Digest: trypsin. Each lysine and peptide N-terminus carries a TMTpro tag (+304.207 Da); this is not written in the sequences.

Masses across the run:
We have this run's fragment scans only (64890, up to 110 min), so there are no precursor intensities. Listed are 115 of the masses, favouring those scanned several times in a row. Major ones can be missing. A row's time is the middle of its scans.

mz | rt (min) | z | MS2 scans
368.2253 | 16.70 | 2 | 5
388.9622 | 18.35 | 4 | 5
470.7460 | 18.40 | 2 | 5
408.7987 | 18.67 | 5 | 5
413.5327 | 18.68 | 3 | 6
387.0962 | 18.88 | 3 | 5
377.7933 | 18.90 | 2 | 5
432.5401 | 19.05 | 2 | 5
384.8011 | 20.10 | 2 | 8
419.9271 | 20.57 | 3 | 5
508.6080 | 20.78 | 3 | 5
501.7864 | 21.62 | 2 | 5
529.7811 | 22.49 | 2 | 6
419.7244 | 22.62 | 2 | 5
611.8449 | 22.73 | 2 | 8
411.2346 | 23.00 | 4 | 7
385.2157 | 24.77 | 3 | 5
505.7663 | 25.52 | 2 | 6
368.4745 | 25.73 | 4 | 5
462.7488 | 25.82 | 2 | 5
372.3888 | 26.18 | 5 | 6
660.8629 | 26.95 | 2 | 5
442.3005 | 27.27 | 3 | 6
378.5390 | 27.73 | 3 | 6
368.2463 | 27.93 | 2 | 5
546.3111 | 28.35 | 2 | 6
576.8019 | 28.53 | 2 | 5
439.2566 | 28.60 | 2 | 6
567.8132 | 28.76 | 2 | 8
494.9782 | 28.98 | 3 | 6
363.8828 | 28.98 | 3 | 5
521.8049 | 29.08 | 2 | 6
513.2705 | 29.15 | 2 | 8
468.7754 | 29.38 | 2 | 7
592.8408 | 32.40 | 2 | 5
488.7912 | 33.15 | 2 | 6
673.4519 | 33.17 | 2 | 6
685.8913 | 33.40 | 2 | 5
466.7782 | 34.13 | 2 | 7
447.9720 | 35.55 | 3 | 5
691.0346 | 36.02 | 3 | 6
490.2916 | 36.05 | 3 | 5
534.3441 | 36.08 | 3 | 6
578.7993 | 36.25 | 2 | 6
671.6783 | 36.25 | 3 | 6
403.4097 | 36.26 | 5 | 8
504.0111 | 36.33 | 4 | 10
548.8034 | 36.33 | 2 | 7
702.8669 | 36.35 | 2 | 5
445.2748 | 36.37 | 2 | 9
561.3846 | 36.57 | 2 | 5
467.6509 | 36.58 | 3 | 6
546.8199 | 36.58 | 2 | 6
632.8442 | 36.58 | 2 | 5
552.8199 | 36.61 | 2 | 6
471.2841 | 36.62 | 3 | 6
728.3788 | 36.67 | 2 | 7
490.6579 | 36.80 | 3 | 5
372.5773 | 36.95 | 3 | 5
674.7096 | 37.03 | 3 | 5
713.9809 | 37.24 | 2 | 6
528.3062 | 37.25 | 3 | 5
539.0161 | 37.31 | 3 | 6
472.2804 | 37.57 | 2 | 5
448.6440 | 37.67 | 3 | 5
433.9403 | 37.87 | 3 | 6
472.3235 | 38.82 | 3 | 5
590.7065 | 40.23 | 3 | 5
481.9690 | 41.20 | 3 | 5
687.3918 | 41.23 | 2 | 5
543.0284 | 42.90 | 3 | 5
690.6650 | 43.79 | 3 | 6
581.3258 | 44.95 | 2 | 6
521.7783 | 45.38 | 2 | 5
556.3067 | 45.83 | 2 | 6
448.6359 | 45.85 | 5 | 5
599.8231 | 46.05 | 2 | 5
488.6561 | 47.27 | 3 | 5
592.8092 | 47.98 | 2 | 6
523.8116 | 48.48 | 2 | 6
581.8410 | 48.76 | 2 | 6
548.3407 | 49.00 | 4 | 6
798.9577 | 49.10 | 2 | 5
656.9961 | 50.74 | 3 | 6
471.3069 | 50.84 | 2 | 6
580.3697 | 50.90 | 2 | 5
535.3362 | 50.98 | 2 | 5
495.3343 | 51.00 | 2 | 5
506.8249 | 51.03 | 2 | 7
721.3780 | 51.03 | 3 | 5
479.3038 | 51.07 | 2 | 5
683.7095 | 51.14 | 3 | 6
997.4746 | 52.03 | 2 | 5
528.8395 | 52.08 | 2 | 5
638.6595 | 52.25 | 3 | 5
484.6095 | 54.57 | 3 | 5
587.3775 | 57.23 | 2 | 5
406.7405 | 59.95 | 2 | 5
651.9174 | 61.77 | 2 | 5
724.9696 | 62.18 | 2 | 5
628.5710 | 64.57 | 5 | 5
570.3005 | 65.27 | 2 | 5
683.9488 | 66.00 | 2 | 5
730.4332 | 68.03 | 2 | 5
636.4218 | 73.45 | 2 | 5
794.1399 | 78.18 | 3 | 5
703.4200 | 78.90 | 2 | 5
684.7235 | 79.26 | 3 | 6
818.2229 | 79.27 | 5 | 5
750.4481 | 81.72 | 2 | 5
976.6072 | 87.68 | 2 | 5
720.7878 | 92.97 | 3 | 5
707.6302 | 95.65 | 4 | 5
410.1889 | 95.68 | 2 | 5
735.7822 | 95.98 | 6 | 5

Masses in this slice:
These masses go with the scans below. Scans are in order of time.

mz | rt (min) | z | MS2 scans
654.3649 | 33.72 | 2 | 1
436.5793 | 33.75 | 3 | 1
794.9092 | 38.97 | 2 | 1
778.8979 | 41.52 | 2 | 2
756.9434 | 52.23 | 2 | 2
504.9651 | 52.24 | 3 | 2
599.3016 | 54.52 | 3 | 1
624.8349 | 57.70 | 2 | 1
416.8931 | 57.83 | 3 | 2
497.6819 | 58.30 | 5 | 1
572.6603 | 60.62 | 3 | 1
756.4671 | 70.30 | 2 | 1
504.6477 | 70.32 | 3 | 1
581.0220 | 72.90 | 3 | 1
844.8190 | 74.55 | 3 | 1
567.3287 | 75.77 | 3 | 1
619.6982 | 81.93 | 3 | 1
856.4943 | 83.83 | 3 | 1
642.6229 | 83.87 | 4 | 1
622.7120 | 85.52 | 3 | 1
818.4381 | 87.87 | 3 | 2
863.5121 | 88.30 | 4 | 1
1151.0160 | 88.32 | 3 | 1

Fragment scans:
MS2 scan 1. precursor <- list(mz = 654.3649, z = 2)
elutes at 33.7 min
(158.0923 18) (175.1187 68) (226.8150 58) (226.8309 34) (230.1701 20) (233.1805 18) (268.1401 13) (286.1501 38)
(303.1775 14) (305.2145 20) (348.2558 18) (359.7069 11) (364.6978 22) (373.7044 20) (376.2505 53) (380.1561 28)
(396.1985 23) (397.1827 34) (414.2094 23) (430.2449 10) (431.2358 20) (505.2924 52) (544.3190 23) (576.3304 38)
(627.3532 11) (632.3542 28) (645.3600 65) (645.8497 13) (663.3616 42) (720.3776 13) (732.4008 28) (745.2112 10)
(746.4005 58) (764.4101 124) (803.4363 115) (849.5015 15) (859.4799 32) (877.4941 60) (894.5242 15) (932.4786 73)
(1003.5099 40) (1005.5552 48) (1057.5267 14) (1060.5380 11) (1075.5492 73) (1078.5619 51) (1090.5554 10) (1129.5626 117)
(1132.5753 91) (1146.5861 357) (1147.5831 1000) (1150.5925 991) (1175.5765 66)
Top hit: AEASTLQQR (prob. 99%)
Fragment assignments: {"y1-NH3": 158.0923, "y1": 175.1187, "y2-NH3": 286.1501, "y2": 303.1775, "intact tag": 305.2145, "a1": 348.2558, "b1": 376.2505, "y3-NH3": 414.2094, "y3": 431.2358, "b2": 505.2924, "y4": 544.3190, "b3": 576.3304, "y5-H2O": 627.3532, "p-NH3 2+": 645.8497, "b4": 663.3616, "y6": 732.4008, "b5-H2O": 746.4005, "b5": 764.4101, "y7": 803.4363, "a6": 849.5015, "b6-H2O": 859.4799, "b6": 877.4941, "y8": 932.4786, "b7": 1005.5552}

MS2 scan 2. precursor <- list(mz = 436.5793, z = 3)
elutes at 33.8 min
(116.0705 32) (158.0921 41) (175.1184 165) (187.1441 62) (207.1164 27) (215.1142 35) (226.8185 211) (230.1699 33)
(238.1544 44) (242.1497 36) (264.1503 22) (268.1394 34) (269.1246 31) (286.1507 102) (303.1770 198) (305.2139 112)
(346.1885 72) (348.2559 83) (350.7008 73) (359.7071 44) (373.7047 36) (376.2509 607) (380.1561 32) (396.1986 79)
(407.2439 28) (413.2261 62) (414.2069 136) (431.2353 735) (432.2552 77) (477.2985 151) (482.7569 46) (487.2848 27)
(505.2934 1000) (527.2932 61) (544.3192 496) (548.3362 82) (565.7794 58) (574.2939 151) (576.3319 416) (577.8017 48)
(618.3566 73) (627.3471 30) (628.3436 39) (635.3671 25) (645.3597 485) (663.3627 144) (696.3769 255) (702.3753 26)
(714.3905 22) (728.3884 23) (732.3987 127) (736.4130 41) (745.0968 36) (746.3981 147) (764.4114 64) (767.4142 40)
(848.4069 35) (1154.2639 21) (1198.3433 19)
Same neutral mass as scan 1, in a different charge state and at about the same time. Shared peaks include that scan's b3, b4, b5, y1, y2, y3, y4 and y6.
Top hit: AEASTLQQR (prob. 99%)
Fragment assignments: {"y1-NH3": 158.0921, "y1": 175.1184, "int LQ": 242.1497, "y4-NH3 2+": 264.1503, "y2-NH3": 286.1507, "y2": 303.1770, "intact tag": 305.2139, "a1": 348.2559, "b1": 376.2509, "y3-H2O": 413.2261, "y3-NH3": 414.2069, "y3": 431.2353, "a2": 477.2985, "b2-H2O": 487.2848, "b2": 505.2934, "y4-NH3": 527.2932, "y4": 544.3192, "a3": 548.3362, "b3": 576.3319, "y5-NH3": 628.3436, "a4": 635.3671, "b4": 663.3627, "y6-H2O": 714.3905, "y6": 732.3987, "a5": 736.4130, "b5-H2O": 746.3981, "b5": 764.4114}

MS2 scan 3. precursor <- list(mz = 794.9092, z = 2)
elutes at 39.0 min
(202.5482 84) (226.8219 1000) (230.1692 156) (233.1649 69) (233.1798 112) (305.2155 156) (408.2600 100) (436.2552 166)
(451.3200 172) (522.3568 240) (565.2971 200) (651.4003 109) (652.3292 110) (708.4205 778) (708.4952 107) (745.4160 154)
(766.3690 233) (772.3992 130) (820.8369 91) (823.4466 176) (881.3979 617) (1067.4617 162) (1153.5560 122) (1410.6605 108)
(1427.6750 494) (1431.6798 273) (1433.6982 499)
Top hit: no reliable match

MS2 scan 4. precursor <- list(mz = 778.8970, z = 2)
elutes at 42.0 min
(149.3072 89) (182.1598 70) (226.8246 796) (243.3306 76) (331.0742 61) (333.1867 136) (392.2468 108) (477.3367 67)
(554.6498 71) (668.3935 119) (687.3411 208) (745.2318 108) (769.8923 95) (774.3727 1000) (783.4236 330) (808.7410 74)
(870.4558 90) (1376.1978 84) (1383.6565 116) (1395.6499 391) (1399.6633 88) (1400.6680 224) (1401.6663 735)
Top hit: SIYDSPQETGR (prob. 99%)
Fragment assignments: {"y3": 333.1867, "b1": 392.2468, "a2": 477.3367, "b3": 668.3935, "y6": 687.3411, "p-H2O 2+": 769.8923, "y7": 774.3727, "b4": 783.4236, "b5": 870.4558}

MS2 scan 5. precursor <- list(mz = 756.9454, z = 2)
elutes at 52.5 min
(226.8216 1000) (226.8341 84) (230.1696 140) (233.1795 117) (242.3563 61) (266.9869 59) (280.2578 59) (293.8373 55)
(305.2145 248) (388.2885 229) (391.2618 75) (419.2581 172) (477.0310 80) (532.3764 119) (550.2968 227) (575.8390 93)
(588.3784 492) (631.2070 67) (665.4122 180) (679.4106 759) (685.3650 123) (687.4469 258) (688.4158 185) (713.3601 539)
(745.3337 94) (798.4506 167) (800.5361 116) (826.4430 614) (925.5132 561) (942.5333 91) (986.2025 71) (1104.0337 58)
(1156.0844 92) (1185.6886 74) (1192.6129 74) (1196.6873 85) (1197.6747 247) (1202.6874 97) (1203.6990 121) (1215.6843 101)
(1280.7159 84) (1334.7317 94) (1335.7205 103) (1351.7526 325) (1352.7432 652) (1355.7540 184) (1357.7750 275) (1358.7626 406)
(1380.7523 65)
Top hit: NMYIVKH (prob. 99%)
Fragment assignments: {"intact tag": 305.2145, "a1": 391.2618, "b1": 419.2581, "b2": 550.2968, "y2": 588.3784, "b6 2+": 679.4106, "a3": 685.3650, "y3": 687.4469, "b3": 713.3601, "a4": 798.4506, "y4": 800.5361, "b4": 826.4430, "b5": 925.5132}

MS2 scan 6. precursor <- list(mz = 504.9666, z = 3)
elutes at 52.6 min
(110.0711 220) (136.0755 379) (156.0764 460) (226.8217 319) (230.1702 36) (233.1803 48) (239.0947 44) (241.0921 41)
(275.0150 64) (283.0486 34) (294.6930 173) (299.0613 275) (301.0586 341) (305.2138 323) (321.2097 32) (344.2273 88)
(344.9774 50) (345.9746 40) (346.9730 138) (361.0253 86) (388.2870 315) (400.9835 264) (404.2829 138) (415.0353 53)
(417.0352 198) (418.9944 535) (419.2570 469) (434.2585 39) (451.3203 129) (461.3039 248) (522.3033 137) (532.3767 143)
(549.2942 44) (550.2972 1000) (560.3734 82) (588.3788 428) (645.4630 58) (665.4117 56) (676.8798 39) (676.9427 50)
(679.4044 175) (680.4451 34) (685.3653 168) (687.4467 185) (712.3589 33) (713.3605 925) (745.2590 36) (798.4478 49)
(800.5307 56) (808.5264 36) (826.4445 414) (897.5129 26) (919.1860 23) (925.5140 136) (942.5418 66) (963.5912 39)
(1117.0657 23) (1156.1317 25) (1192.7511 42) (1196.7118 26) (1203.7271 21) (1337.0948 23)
The same neutral mass as scan 5, in a different charge state and at about the same time. Recurring here: that scan's b2, b3, b4, b5, b6 2+, y2, y3 and y4.
Top hit: NMYIVKH (prob. 99%)
Fragment assignments: {"imm H": 110.0711, "imm Y": 136.0755, "y1": 156.0764, "y2 2+": 294.6930, "intact tag": 305.2138, "y3 2+": 344.2273, "b1": 419.2570, "a2": 522.3033, "int VK": 532.3767, "b2": 550.2972, "y2": 588.3788, "int IVK": 645.4630, "b6 2+": 679.4044, "a3": 685.3653, "y3": 687.4467, "b3": 713.3605, "a4": 798.4478, "y4": 800.5307, "int YIVK": 808.5264, "b4": 826.4445, "a5": 897.5129, "b5": 925.5140, "y5": 963.5912}

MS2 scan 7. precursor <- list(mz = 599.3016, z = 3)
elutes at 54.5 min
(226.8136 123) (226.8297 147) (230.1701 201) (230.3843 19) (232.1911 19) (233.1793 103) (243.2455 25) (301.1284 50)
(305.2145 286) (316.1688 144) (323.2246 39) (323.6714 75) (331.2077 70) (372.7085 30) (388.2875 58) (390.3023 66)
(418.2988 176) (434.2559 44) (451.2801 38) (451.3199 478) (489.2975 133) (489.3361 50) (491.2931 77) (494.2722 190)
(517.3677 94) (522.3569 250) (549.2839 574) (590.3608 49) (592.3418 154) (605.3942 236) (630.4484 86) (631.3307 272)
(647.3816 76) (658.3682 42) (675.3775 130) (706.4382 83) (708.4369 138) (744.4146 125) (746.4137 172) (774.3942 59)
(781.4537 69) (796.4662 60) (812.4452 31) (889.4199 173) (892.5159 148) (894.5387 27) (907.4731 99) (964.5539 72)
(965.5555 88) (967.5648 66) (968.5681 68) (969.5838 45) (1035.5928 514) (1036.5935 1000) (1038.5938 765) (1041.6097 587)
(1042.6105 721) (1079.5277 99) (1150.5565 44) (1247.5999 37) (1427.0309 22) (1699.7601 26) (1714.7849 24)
Top hit: EDPAGN[Deamidated]YIHYGVR (prob. 99%)
Fragment assignments: {"intact tag": 305.2145, "y5 2+": 316.1688, "y3": 331.2077, "y6 2+": 372.7085, "b1": 434.2559, "y4": 494.2722, "b2": 549.2839, "y5": 631.3307, "y6": 744.4146, "b5": 774.3942, "b6": 889.4199, "y7": 907.4731, "y9": 1079.5277, "y10": 1150.5565}

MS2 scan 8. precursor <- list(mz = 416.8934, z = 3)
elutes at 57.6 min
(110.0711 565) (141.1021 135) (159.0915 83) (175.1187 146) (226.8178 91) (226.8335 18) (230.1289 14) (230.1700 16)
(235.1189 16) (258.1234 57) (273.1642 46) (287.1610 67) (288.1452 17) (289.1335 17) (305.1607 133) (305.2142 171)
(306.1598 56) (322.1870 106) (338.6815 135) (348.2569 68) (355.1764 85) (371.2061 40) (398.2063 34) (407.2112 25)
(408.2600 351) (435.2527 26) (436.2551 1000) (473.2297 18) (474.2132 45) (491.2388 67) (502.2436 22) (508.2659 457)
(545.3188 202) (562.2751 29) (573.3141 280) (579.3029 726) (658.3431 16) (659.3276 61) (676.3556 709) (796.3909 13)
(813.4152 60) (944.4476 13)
Top hit: MHPAWFR (prob. 99%)
Fragment assignments: {"imm H": 110.0711, "imm W": 159.0915, "y1": 175.1187, "int AW-CO": 230.1289, "int HP": 235.1189, "int AW": 258.1234, "b2 2+": 287.1610, "y2-NH3": 305.1607, "intact tag": 305.2142, "y2": 322.1870, "y5 2+": 338.6815, "int PAW": 355.1764, "b4 2+": 371.2061, "y6 2+": 407.2112, "a1": 408.2600, "b1": 436.2551, "y3-NH3": 491.2388, "int PAWF": 502.2436, "y3": 508.2659, "a2": 545.3188, "y4-NH3": 562.2751, "b2": 573.3141, "y4": 579.3029, "y5-NH3": 659.3276, "y5": 676.3556, "y6-NH3": 796.3909, "y6": 813.4152}

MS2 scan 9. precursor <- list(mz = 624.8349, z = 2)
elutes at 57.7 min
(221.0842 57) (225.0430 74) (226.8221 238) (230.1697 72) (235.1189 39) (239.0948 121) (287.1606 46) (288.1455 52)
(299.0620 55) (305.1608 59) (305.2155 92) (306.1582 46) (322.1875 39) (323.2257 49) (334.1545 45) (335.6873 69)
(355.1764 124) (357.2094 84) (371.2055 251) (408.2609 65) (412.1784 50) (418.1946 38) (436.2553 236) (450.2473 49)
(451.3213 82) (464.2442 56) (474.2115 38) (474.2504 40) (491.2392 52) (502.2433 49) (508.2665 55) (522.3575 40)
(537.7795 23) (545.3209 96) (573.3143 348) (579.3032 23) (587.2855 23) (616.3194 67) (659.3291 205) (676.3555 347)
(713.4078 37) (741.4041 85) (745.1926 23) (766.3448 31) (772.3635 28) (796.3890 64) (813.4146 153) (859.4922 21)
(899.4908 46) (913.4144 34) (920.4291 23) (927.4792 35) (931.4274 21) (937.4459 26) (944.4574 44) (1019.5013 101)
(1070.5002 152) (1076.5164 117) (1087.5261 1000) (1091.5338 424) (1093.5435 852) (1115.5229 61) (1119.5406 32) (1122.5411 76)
Same neutral mass as scan 8, at another charge and at about the same time. The peaks in common include that scan's b1, b2, b4 2+, y2, y3, y4, y5 and y6.
Top hit: MHPAWFR (prob. 99%)
Fragment assignments: {"y2-NH3": 305.1608, "intact tag": 305.2155, "int HPA": 306.1582, "y2": 322.1875, "int PAW": 355.1764, "b4 2+": 371.2055, "a1": 408.2609, "b1": 436.2553, "b5 2+": 464.2442, "y3-NH3": 491.2392, "int PAWF": 502.2433, "y3": 508.2665, "b6 2+": 537.7795, "a2": 545.3209, "b2": 573.3143, "y4": 579.3032, "p-NH3 2+": 616.3194, "y5-NH3": 659.3291, "y5": 676.3555, "a4": 713.4078, "b4": 741.4041, "y6-NH3": 796.3890, "y6": 813.4146, "a5": 899.4908, "b5": 927.4792}

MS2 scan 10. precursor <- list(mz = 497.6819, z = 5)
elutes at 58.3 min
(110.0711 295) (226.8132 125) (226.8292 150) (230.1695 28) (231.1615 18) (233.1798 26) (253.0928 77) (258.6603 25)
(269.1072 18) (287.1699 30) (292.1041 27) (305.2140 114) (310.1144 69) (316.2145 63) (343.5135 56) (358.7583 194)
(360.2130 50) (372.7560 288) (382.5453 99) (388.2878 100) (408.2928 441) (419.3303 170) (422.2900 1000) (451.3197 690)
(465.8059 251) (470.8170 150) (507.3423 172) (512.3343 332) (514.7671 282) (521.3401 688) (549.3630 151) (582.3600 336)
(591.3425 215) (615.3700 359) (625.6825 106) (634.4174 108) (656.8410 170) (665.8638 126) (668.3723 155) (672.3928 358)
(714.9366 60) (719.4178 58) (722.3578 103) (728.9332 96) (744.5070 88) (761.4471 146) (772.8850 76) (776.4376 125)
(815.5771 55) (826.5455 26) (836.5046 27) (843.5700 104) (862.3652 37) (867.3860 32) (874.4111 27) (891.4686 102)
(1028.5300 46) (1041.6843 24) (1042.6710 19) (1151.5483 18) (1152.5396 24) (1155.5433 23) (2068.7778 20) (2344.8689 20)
Top hit: RVALVPTMGNLHDGHMK (prob. 99%)
Fragment assignments: {"imm H": 110.0711, "b1 2+": 231.1615, "int HD": 253.0928, "int HM": 269.1072, "intact tag": 305.2140, "int HDG": 310.1144, "b3 2+": 316.2145, "y6 3+": 343.5135, "y3 2+": 360.2130, "b4 2+": 372.7560, "b5 2+": 422.2900, "y1": 451.3197, "b6 2+": 470.8170, "b7-H2O 2+": 512.3343, "y6 2+": 514.7671, "b7 2+": 521.3401, "y2": 582.3600, "b9 2+": 615.3700, "y9 2+": 656.8410, "b10 2+": 672.3928, "y3": 719.4178, "y10 2+": 722.3578, "b11 2+": 728.9332, "b4": 744.5070, "y11 2+": 772.8850, "y4": 776.4376, "a5": 815.5771, "b5-NH3": 826.5455, "b5": 843.5700, "y5": 891.4686, "y6": 1028.5300}

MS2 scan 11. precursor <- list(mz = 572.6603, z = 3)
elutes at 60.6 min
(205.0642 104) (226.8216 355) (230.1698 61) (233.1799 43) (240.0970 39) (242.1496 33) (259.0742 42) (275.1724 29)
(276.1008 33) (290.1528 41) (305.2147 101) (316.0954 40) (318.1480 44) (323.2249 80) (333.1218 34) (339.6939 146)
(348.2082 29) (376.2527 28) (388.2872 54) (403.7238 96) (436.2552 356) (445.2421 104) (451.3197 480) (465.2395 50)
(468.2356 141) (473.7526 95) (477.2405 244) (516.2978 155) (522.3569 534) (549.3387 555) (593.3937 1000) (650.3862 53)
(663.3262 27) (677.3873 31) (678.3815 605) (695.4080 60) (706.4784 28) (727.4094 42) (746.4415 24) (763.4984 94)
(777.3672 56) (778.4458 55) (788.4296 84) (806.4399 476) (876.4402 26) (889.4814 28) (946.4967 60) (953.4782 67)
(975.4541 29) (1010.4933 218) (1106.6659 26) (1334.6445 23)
Top hit: MLEQM[Oxidation]GIAAK (prob. 99%)
Fragment assignments: {"int M[Oxidation]G": 205.0642, "int GIA": 242.1496, "int QM[Oxidation]": 276.1008, "intact tag": 305.2147, "int M[Oxidation]GI": 318.1480, "int QM[Oxidation]G": 333.1218, "b1": 436.2552, "y1": 451.3197, "y2": 522.3569, "b2": 549.3387, "y3": 593.3937, "a3": 650.3862, "b3": 678.3815, "y4": 706.4784, "y5": 763.4984, "a4": 778.4458, "b4-H2O": 788.4296, "b4": 806.4399, "b5-CH4SO": 889.4814, "b6-CH4SO": 946.4967, "b5": 953.4782, "b6": 1010.4933}

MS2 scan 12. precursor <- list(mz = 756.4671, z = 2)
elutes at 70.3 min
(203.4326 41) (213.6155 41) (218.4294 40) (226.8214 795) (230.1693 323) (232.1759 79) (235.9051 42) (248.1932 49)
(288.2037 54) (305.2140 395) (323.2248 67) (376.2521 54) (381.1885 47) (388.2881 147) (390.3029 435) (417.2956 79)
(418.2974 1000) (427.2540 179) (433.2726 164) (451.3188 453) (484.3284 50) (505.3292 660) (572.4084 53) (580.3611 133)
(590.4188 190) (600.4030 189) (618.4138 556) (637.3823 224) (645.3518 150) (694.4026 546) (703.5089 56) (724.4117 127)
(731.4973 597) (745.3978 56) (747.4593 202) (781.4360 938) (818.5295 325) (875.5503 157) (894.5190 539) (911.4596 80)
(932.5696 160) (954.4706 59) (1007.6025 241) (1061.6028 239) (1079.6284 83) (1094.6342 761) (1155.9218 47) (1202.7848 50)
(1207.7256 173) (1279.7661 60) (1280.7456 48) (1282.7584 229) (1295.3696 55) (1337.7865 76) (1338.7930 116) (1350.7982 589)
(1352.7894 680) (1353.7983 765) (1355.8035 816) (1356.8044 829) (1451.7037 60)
Top hit: ISILSGGEK (prob. 99%)
Fragment assignments: {"intact tag": 305.2140, "a1": 390.3029, "b1": 418.2974, "y1": 451.3188, "b2": 505.3292, "y2": 580.3611, "a3": 590.4188, "b3-H2O": 600.4030, "b3": 618.4138, "y3": 637.3823, "y4": 694.4026, "b4": 731.4973, "p-H2O 2+": 747.4593, "y5": 781.4360, "b5": 818.5295, "b6": 875.5503, "y6": 894.5190, "b7": 932.5696, "y7": 1007.6025, "y8": 1094.6342}

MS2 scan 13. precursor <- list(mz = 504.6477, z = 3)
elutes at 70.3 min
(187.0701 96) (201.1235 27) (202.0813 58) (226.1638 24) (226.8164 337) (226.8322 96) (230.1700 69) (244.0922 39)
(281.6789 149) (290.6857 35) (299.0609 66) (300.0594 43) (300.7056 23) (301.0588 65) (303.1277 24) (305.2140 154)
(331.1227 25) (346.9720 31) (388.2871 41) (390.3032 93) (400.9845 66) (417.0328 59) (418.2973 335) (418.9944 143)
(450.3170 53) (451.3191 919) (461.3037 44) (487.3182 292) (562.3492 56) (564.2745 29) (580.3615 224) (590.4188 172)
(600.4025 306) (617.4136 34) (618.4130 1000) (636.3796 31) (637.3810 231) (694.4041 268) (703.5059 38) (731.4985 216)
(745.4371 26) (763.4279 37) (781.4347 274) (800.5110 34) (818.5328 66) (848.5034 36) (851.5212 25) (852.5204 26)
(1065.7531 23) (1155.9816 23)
The same neutral mass as scan 12, in a different charge state and at about the same time. The peaks in common include that scan's b3, b4, b5, y1, y2, y3, y4 and y5.
Top hit: ISILSGGEK (prob. 99%)
Fragment assignments: {"int GE": 187.0701, "int SI": 201.1235, "int SGG": 202.0813, "y1 2+": 226.1638, "int GGE": 244.0922, "y2-H2O 2+": 281.6789, "y2 2+": 290.6857, "intact tag": 305.2140, "int SGGE": 331.1227, "a1": 390.3032, "b1": 418.2973, "y1": 451.3191, "b2-H2O": 487.3182, "y2-H2O": 562.3492, "y2": 580.3615, "a3": 590.4188, "b3-H2O": 600.4025, "b3": 618.4130, "y3": 637.3810, "y4": 694.4041, "a4": 703.5059, "b4": 731.4985, "y5-H2O": 763.4279, "y5": 781.4347, "b5-H2O": 800.5110, "b5": 818.5328}

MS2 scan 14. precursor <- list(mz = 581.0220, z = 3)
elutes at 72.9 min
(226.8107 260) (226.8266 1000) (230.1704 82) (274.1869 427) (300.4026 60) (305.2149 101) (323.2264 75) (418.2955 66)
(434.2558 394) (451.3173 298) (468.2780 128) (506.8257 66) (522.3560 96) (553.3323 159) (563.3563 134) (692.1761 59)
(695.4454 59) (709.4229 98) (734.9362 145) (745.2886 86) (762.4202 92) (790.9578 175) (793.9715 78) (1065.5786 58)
Top hit: unidentified

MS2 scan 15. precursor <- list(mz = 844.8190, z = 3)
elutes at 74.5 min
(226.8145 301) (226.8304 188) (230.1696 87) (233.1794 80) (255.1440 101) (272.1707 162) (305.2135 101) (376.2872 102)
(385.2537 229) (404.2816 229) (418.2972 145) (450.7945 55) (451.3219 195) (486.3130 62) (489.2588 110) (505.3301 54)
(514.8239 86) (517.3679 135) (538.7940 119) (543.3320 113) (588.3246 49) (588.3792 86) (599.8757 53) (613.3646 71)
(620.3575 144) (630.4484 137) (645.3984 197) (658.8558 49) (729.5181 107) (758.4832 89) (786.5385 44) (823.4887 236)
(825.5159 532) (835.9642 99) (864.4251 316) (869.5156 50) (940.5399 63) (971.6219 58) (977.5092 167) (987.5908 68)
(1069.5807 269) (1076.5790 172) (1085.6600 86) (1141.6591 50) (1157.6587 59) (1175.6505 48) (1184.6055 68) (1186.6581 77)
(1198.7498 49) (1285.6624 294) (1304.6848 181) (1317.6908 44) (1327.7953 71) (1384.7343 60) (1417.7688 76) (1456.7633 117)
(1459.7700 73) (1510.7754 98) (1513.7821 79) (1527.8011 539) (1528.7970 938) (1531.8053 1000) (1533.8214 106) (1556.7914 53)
Top hit: IVIVGGGAGGLEM[Oxidation]ATQLGHK (prob. 99%)
Fragment assignments: {"intact tag": 305.2135, "b1": 418.2972, "y1": 451.3219, "b2": 517.3679, "y2": 588.3792, "b3": 630.4484, "y3": 645.3984, "y9-H2O 2+": 658.8558, "b4": 729.5181, "y4": 758.4832, "b5": 786.5385, "p-CH4SO 3+": 823.4887, "y5-NH3": 869.5156, "b8": 971.6219, "y6": 987.5908, "b10": 1085.6600, "y8-CH4SO": 1141.6591, "b11": 1198.7498, "y9-NH3": 1317.6908, "b12": 1327.7953}
Looks chimeric with: VTDEDLVVEIPR (2+), giving y2 272.1707, y3 385.2537, b2 505.3301, y5 613.3646, b3 620.3575, y7 825.5159, b5 864.4251, y8 940.5399, b6 977.5092, y9 1069.5807, b7 1076.5790, b8 1175.6505, y11 1285.6624, b9 1304.6848, b10 1417.7688

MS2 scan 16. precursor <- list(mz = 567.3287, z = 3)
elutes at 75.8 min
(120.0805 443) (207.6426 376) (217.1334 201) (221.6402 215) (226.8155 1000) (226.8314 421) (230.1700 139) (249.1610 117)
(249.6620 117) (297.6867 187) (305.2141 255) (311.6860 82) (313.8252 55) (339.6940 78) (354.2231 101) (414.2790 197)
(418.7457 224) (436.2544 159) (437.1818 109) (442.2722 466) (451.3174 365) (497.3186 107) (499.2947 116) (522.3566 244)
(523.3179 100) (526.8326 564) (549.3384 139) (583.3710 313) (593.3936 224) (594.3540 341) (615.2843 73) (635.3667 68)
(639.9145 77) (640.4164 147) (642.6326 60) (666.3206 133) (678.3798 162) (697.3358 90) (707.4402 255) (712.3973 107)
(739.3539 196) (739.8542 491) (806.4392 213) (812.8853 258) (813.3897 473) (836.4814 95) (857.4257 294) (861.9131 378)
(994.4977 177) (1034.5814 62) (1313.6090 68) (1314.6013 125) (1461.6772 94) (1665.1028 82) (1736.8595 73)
Against scan 11, this peptide measures about 15.99 Da lighter. The peaks in common include that scan's b1, b2, b3, b4, y1, y2 and y3. Shifted by that mass: scan 11's b6 to 994.4977.
Top hit: MLEQMGIAAK (prob. 90%)
Fragment assignments: {"intact tag": 305.2141, "b1": 436.2544, "y1": 451.3174, "y2": 522.3566, "b2": 549.3384, "y3": 593.3936, "b3": 678.3798, "b4": 806.4392, "b6": 994.4977}

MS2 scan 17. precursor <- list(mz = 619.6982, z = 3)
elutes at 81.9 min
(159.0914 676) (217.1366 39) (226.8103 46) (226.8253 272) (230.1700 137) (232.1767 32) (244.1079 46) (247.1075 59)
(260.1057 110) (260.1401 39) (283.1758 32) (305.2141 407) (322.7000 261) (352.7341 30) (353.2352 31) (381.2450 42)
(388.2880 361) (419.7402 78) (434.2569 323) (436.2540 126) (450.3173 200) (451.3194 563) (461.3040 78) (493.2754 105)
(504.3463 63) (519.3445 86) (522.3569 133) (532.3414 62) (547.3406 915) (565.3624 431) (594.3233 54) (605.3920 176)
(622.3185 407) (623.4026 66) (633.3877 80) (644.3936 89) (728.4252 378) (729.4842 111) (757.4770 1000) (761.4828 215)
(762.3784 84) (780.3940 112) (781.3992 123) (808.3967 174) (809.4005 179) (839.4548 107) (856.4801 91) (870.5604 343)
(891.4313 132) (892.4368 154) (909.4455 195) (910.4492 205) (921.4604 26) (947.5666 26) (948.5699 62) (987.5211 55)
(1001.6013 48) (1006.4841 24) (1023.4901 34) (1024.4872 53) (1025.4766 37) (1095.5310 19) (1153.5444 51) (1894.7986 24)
Top hit: EIPLIMQYNK (prob. 99%)
Fragment assignments: {"int MQ": 260.1057, "intact tag": 305.2141, "b1": 434.2569, "y1": 451.3194, "a2": 519.3445, "b2": 547.3406, "y2": 565.3624, "b3": 644.3936, "y3": 728.4252, "a4": 729.4842, "b4": 757.4770, "y4-NH3": 839.4548, "y4": 856.4801, "b5": 870.5604, "y5": 987.5211, "b6": 1001.6013}

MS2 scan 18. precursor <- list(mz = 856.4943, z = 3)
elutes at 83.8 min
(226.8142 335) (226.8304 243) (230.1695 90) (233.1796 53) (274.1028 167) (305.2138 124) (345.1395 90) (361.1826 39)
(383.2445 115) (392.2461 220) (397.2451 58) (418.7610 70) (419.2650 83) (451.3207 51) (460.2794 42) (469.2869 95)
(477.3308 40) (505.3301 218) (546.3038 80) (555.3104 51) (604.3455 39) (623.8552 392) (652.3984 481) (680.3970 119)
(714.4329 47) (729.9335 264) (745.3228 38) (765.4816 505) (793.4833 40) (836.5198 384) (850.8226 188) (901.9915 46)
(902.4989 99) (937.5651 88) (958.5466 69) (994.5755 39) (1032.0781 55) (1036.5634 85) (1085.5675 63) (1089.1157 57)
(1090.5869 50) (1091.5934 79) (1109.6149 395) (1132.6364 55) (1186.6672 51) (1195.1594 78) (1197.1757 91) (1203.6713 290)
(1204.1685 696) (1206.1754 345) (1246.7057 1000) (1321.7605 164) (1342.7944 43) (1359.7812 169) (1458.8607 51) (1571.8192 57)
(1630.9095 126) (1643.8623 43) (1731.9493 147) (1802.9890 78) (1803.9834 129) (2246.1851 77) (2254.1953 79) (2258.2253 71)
Top hit: SLFLATGDVLPLNEKGER (prob. 99%)
Fragment assignments: {"int TGD": 274.1028, "intact tag": 305.2138, "int ATGD": 345.1395, "y3": 361.1826, "b1": 392.2461, "y4 2+": 397.2451, "a2": 477.3308, "b2": 505.3301, "y8 2+": 623.8552, "b3": 652.3984, "y9 2+": 680.3970, "y10 2+": 729.9335, "b4": 765.4816, "y4": 793.4833, "b5": 836.5198, "p-NH3 3+": 850.8226, "y14 2+": 901.9915, "b6": 937.5651, "y15 2+": 958.5466, "y16 2+": 1032.0781, "y6": 1036.5634, "b8-H2O": 1091.5934, "b8": 1109.6149, "y7-NH3": 1132.6364, "b17 2+": 1197.1757, "y8": 1246.7057, "b10": 1321.7605, "y9": 1359.7812, "y10": 1458.8607, "y12": 1630.9095, "y13": 1731.9493, "y14": 1802.9890, "y14 M+1": 1803.9834}

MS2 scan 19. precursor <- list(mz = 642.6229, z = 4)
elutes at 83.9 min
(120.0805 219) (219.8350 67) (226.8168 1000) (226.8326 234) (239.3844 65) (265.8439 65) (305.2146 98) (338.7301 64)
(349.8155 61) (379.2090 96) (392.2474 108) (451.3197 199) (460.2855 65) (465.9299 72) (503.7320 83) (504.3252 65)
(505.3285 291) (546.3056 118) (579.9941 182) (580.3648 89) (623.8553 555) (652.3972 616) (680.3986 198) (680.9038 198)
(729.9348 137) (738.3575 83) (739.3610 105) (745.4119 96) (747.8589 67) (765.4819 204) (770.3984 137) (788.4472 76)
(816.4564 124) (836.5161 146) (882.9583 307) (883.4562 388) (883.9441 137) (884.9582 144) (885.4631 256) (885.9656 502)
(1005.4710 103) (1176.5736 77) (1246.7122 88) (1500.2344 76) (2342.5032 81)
Same neutral mass as scan 18, in a different charge state and at about the same time. The peaks in common include scan 18's b2, b3, b4, b5, y8, y8 2+, y9 2+ and y10 2+.
Top hit: SLFLATGDVLPLNEKGER (prob. 90%)
Fragment assignments: {"imm F": 120.0805, "intact tag": 305.2146, "b1": 392.2474, "b2": 505.3285, "y8 2+": 623.8553, "b3": 652.3972, "y9 2+": 680.3986, "y9 2+ M+1": 680.9038, "y10 2+": 729.9348, "b4": 765.4819, "b5": 836.5161, "y8": 1246.7122}

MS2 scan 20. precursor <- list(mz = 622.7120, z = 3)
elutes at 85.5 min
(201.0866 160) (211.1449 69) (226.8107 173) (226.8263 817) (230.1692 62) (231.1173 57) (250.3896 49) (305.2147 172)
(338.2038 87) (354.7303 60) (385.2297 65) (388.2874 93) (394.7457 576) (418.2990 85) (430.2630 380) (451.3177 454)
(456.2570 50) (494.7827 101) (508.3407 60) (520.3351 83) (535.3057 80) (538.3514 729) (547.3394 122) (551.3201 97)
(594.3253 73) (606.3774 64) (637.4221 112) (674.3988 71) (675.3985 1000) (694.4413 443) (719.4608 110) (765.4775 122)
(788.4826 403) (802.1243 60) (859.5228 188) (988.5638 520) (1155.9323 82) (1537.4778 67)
Top hit: LEQIAELAGVSK (prob. 99%)
Fragment assignments: {"int AE": 201.0866, "intact tag": 305.2147, "b1": 418.2990, "y1": 451.3177, "y2-H2O": 520.3351, "y2": 538.3514, "b2": 547.3394, "y3": 637.4221, "b3": 675.3985, "y4": 694.4413, "y5": 765.4775, "b4": 788.4826, "b5": 859.5228, "b6": 988.5638}

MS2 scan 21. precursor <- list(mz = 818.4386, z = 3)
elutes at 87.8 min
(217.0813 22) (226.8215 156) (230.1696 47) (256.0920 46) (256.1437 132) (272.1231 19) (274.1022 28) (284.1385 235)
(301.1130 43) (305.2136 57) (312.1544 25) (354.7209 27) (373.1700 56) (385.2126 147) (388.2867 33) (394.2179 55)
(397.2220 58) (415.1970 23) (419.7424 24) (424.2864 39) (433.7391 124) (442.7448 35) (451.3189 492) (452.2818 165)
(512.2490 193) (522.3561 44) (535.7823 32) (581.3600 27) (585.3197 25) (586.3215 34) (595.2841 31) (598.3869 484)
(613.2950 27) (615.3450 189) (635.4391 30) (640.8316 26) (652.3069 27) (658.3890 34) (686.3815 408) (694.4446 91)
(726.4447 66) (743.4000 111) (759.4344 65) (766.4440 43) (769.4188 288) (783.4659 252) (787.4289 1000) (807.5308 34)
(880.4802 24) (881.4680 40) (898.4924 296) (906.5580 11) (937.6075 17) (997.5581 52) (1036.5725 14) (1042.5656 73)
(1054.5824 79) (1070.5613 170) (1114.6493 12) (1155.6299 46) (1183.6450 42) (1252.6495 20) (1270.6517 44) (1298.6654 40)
Top hit: FYATPWLDTGVDGQFK (prob. 99%)
Fragment assignments: {"int DT": 217.0813, "int DTG-H2O": 256.0920, "int PW-CO": 256.1437, "int GVD": 272.1231, "int DTG": 274.1022, "int PW": 284.1385, "int DGQ": 301.1130, "intact tag": 305.2136, "int DTGV": 373.1700, "int PWL": 397.2220, "int WLD": 415.1970, "a1": 424.2864, "y1": 451.3189, "b1": 452.2818, "int PWLD": 512.2490, "y2-NH3": 581.3600, "y2": 598.3869, "int PWLDT": 613.2950, "b2": 615.3450, "a3": 658.3890, "b3": 686.3815, "y3": 726.4447, "a4": 759.4344, "y4-NH3": 766.4440, "b4-H2O": 769.4188, "y4": 783.4659, "b4": 787.4289, "y5-H2O": 880.4802, "y5-NH3": 881.4680, "y5": 898.4924, "y6": 997.5581, "y7-H2O": 1036.5725, "a6": 1042.5656, "y7": 1054.5824, "b6": 1070.5613, "y8": 1155.6299, "b7": 1183.6450, "y9-H2O": 1252.6495, "y9": 1270.6517, "b8": 1298.6654}

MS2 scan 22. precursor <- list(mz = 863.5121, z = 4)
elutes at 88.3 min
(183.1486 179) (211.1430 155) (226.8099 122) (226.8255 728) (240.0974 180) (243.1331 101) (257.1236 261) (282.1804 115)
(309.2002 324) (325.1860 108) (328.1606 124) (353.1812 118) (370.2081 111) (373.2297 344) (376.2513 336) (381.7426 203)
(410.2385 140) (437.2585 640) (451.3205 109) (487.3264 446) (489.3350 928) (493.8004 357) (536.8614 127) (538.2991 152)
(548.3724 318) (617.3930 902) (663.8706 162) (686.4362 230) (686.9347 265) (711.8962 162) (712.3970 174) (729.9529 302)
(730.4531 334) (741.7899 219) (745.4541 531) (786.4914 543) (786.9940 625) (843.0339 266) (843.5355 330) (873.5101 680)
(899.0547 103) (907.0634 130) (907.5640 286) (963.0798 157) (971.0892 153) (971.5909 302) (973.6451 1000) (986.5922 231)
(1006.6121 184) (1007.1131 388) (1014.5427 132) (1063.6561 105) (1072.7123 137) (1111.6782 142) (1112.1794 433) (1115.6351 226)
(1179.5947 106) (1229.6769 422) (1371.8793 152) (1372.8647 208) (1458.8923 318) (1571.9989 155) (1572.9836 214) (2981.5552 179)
Top hit: AIQQQIENPLAQQILSGELVPGKVIR (prob. 99%)
Fragment assignments: {"int PL-CO": 183.1486, "int PL": 211.1430, "int IE": 243.1331, "int QQ": 257.1236, "int PLA": 282.1804, "int NPL": 325.1860, "int AQQ": 328.1606, "int IQQ": 370.2081, "b1": 376.2513, "int PLAQ": 410.2385, "y6 2+": 487.3264, "b2": 489.3350, "y7 2+": 536.8614, "int PLAQQ": 538.2991, "b3": 617.3930, "y10 2+": 686.4362, "y10 2+ M+1": 686.9347, "y11 2+": 729.9529, "y11 2+ M+1": 730.4531, "b4": 745.4541, "y12 2+": 786.4914, "y12 2+ M+1": 786.9940, "y13 2+": 843.0339, "y13 2+ M+1": 843.5355, "b5": 873.5101, "y14 2+": 907.0634, "y15 2+": 971.0892, "y15 2+ M+1": 971.5909, "y6": 973.6451, "b6": 986.5922, "y16 2+": 1006.6121, "y16 2+ M+1": 1007.1131, "y7": 1072.7123, "y18 2+": 1111.6782, "b7": 1115.6351, "b8": 1229.6769, "y11": 1458.8923}

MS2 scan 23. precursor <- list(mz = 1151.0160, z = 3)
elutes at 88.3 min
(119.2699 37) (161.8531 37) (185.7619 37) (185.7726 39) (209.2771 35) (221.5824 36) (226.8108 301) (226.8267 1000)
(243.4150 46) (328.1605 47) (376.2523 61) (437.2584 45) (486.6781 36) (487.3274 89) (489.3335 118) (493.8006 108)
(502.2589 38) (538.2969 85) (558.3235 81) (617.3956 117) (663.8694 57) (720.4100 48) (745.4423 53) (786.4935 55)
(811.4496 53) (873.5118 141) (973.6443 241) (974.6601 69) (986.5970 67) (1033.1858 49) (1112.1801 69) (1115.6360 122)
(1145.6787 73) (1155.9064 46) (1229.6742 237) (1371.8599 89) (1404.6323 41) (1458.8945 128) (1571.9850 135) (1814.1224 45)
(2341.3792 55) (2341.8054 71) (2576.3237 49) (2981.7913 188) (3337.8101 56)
Same neutral mass as scan 22, in a different charge state and at about the same time. Shared peaks include scan 22's b5, b6, b7, b8, y6, y6 2+, y11 and y12 2+.
Top hit: AIQQQIENPLAQQILSGELVPGKVIR (prob. 90%)
Fragment assignments: {"int AQQ": 328.1605, "b1": 376.2523, "y6 2+": 487.3274, "b2": 489.3335, "int PLAQQ": 538.2969, "b3": 617.3956, "b4": 745.4423, "y12 2+": 786.4935, "b5": 873.5118, "y6": 973.6443, "b6": 986.5970, "b7": 1115.6360, "b8": 1229.6742, "y10": 1371.8599, "y11": 1458.8945, "y12": 1571.9850}

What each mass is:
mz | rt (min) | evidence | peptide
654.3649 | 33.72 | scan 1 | AEASTLQQR
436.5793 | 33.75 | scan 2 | AEASTLQQR
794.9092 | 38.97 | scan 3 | no label
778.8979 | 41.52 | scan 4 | SIYDSPQETGR
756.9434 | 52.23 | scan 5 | NMYIVKH
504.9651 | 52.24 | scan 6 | NMYIVKH
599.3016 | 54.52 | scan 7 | EDPAGN[Deamidated]YIHYGVR
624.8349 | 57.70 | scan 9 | MHPAWFR
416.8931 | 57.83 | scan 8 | MHPAWFR
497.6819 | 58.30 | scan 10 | RVALVPTMGNLHDGHMK
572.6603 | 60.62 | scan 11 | MLEQM[Oxidation]GIAAK
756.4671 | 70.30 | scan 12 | ISILSGGEK
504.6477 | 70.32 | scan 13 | ISILSGGEK
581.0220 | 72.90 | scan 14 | no label
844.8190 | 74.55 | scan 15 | IVIVGGGAGGLEM[Oxidation]ATQLGHK
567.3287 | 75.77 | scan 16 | MLEQMGIAAK
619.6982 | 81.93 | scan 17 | EIPLIMQYNK
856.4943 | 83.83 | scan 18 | SLFLATGDVLPLNEKGER
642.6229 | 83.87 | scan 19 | SLFLATGDVLPLNEKGER
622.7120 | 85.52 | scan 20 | LEQIAELAGVSK
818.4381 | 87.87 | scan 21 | FYATPWLDTGVDGQFK
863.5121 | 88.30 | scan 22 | AIQQQIENPLAQQILSGELVPGKVIR
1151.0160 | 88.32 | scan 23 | AIQQQIENPLAQQILSGELVPGKVIR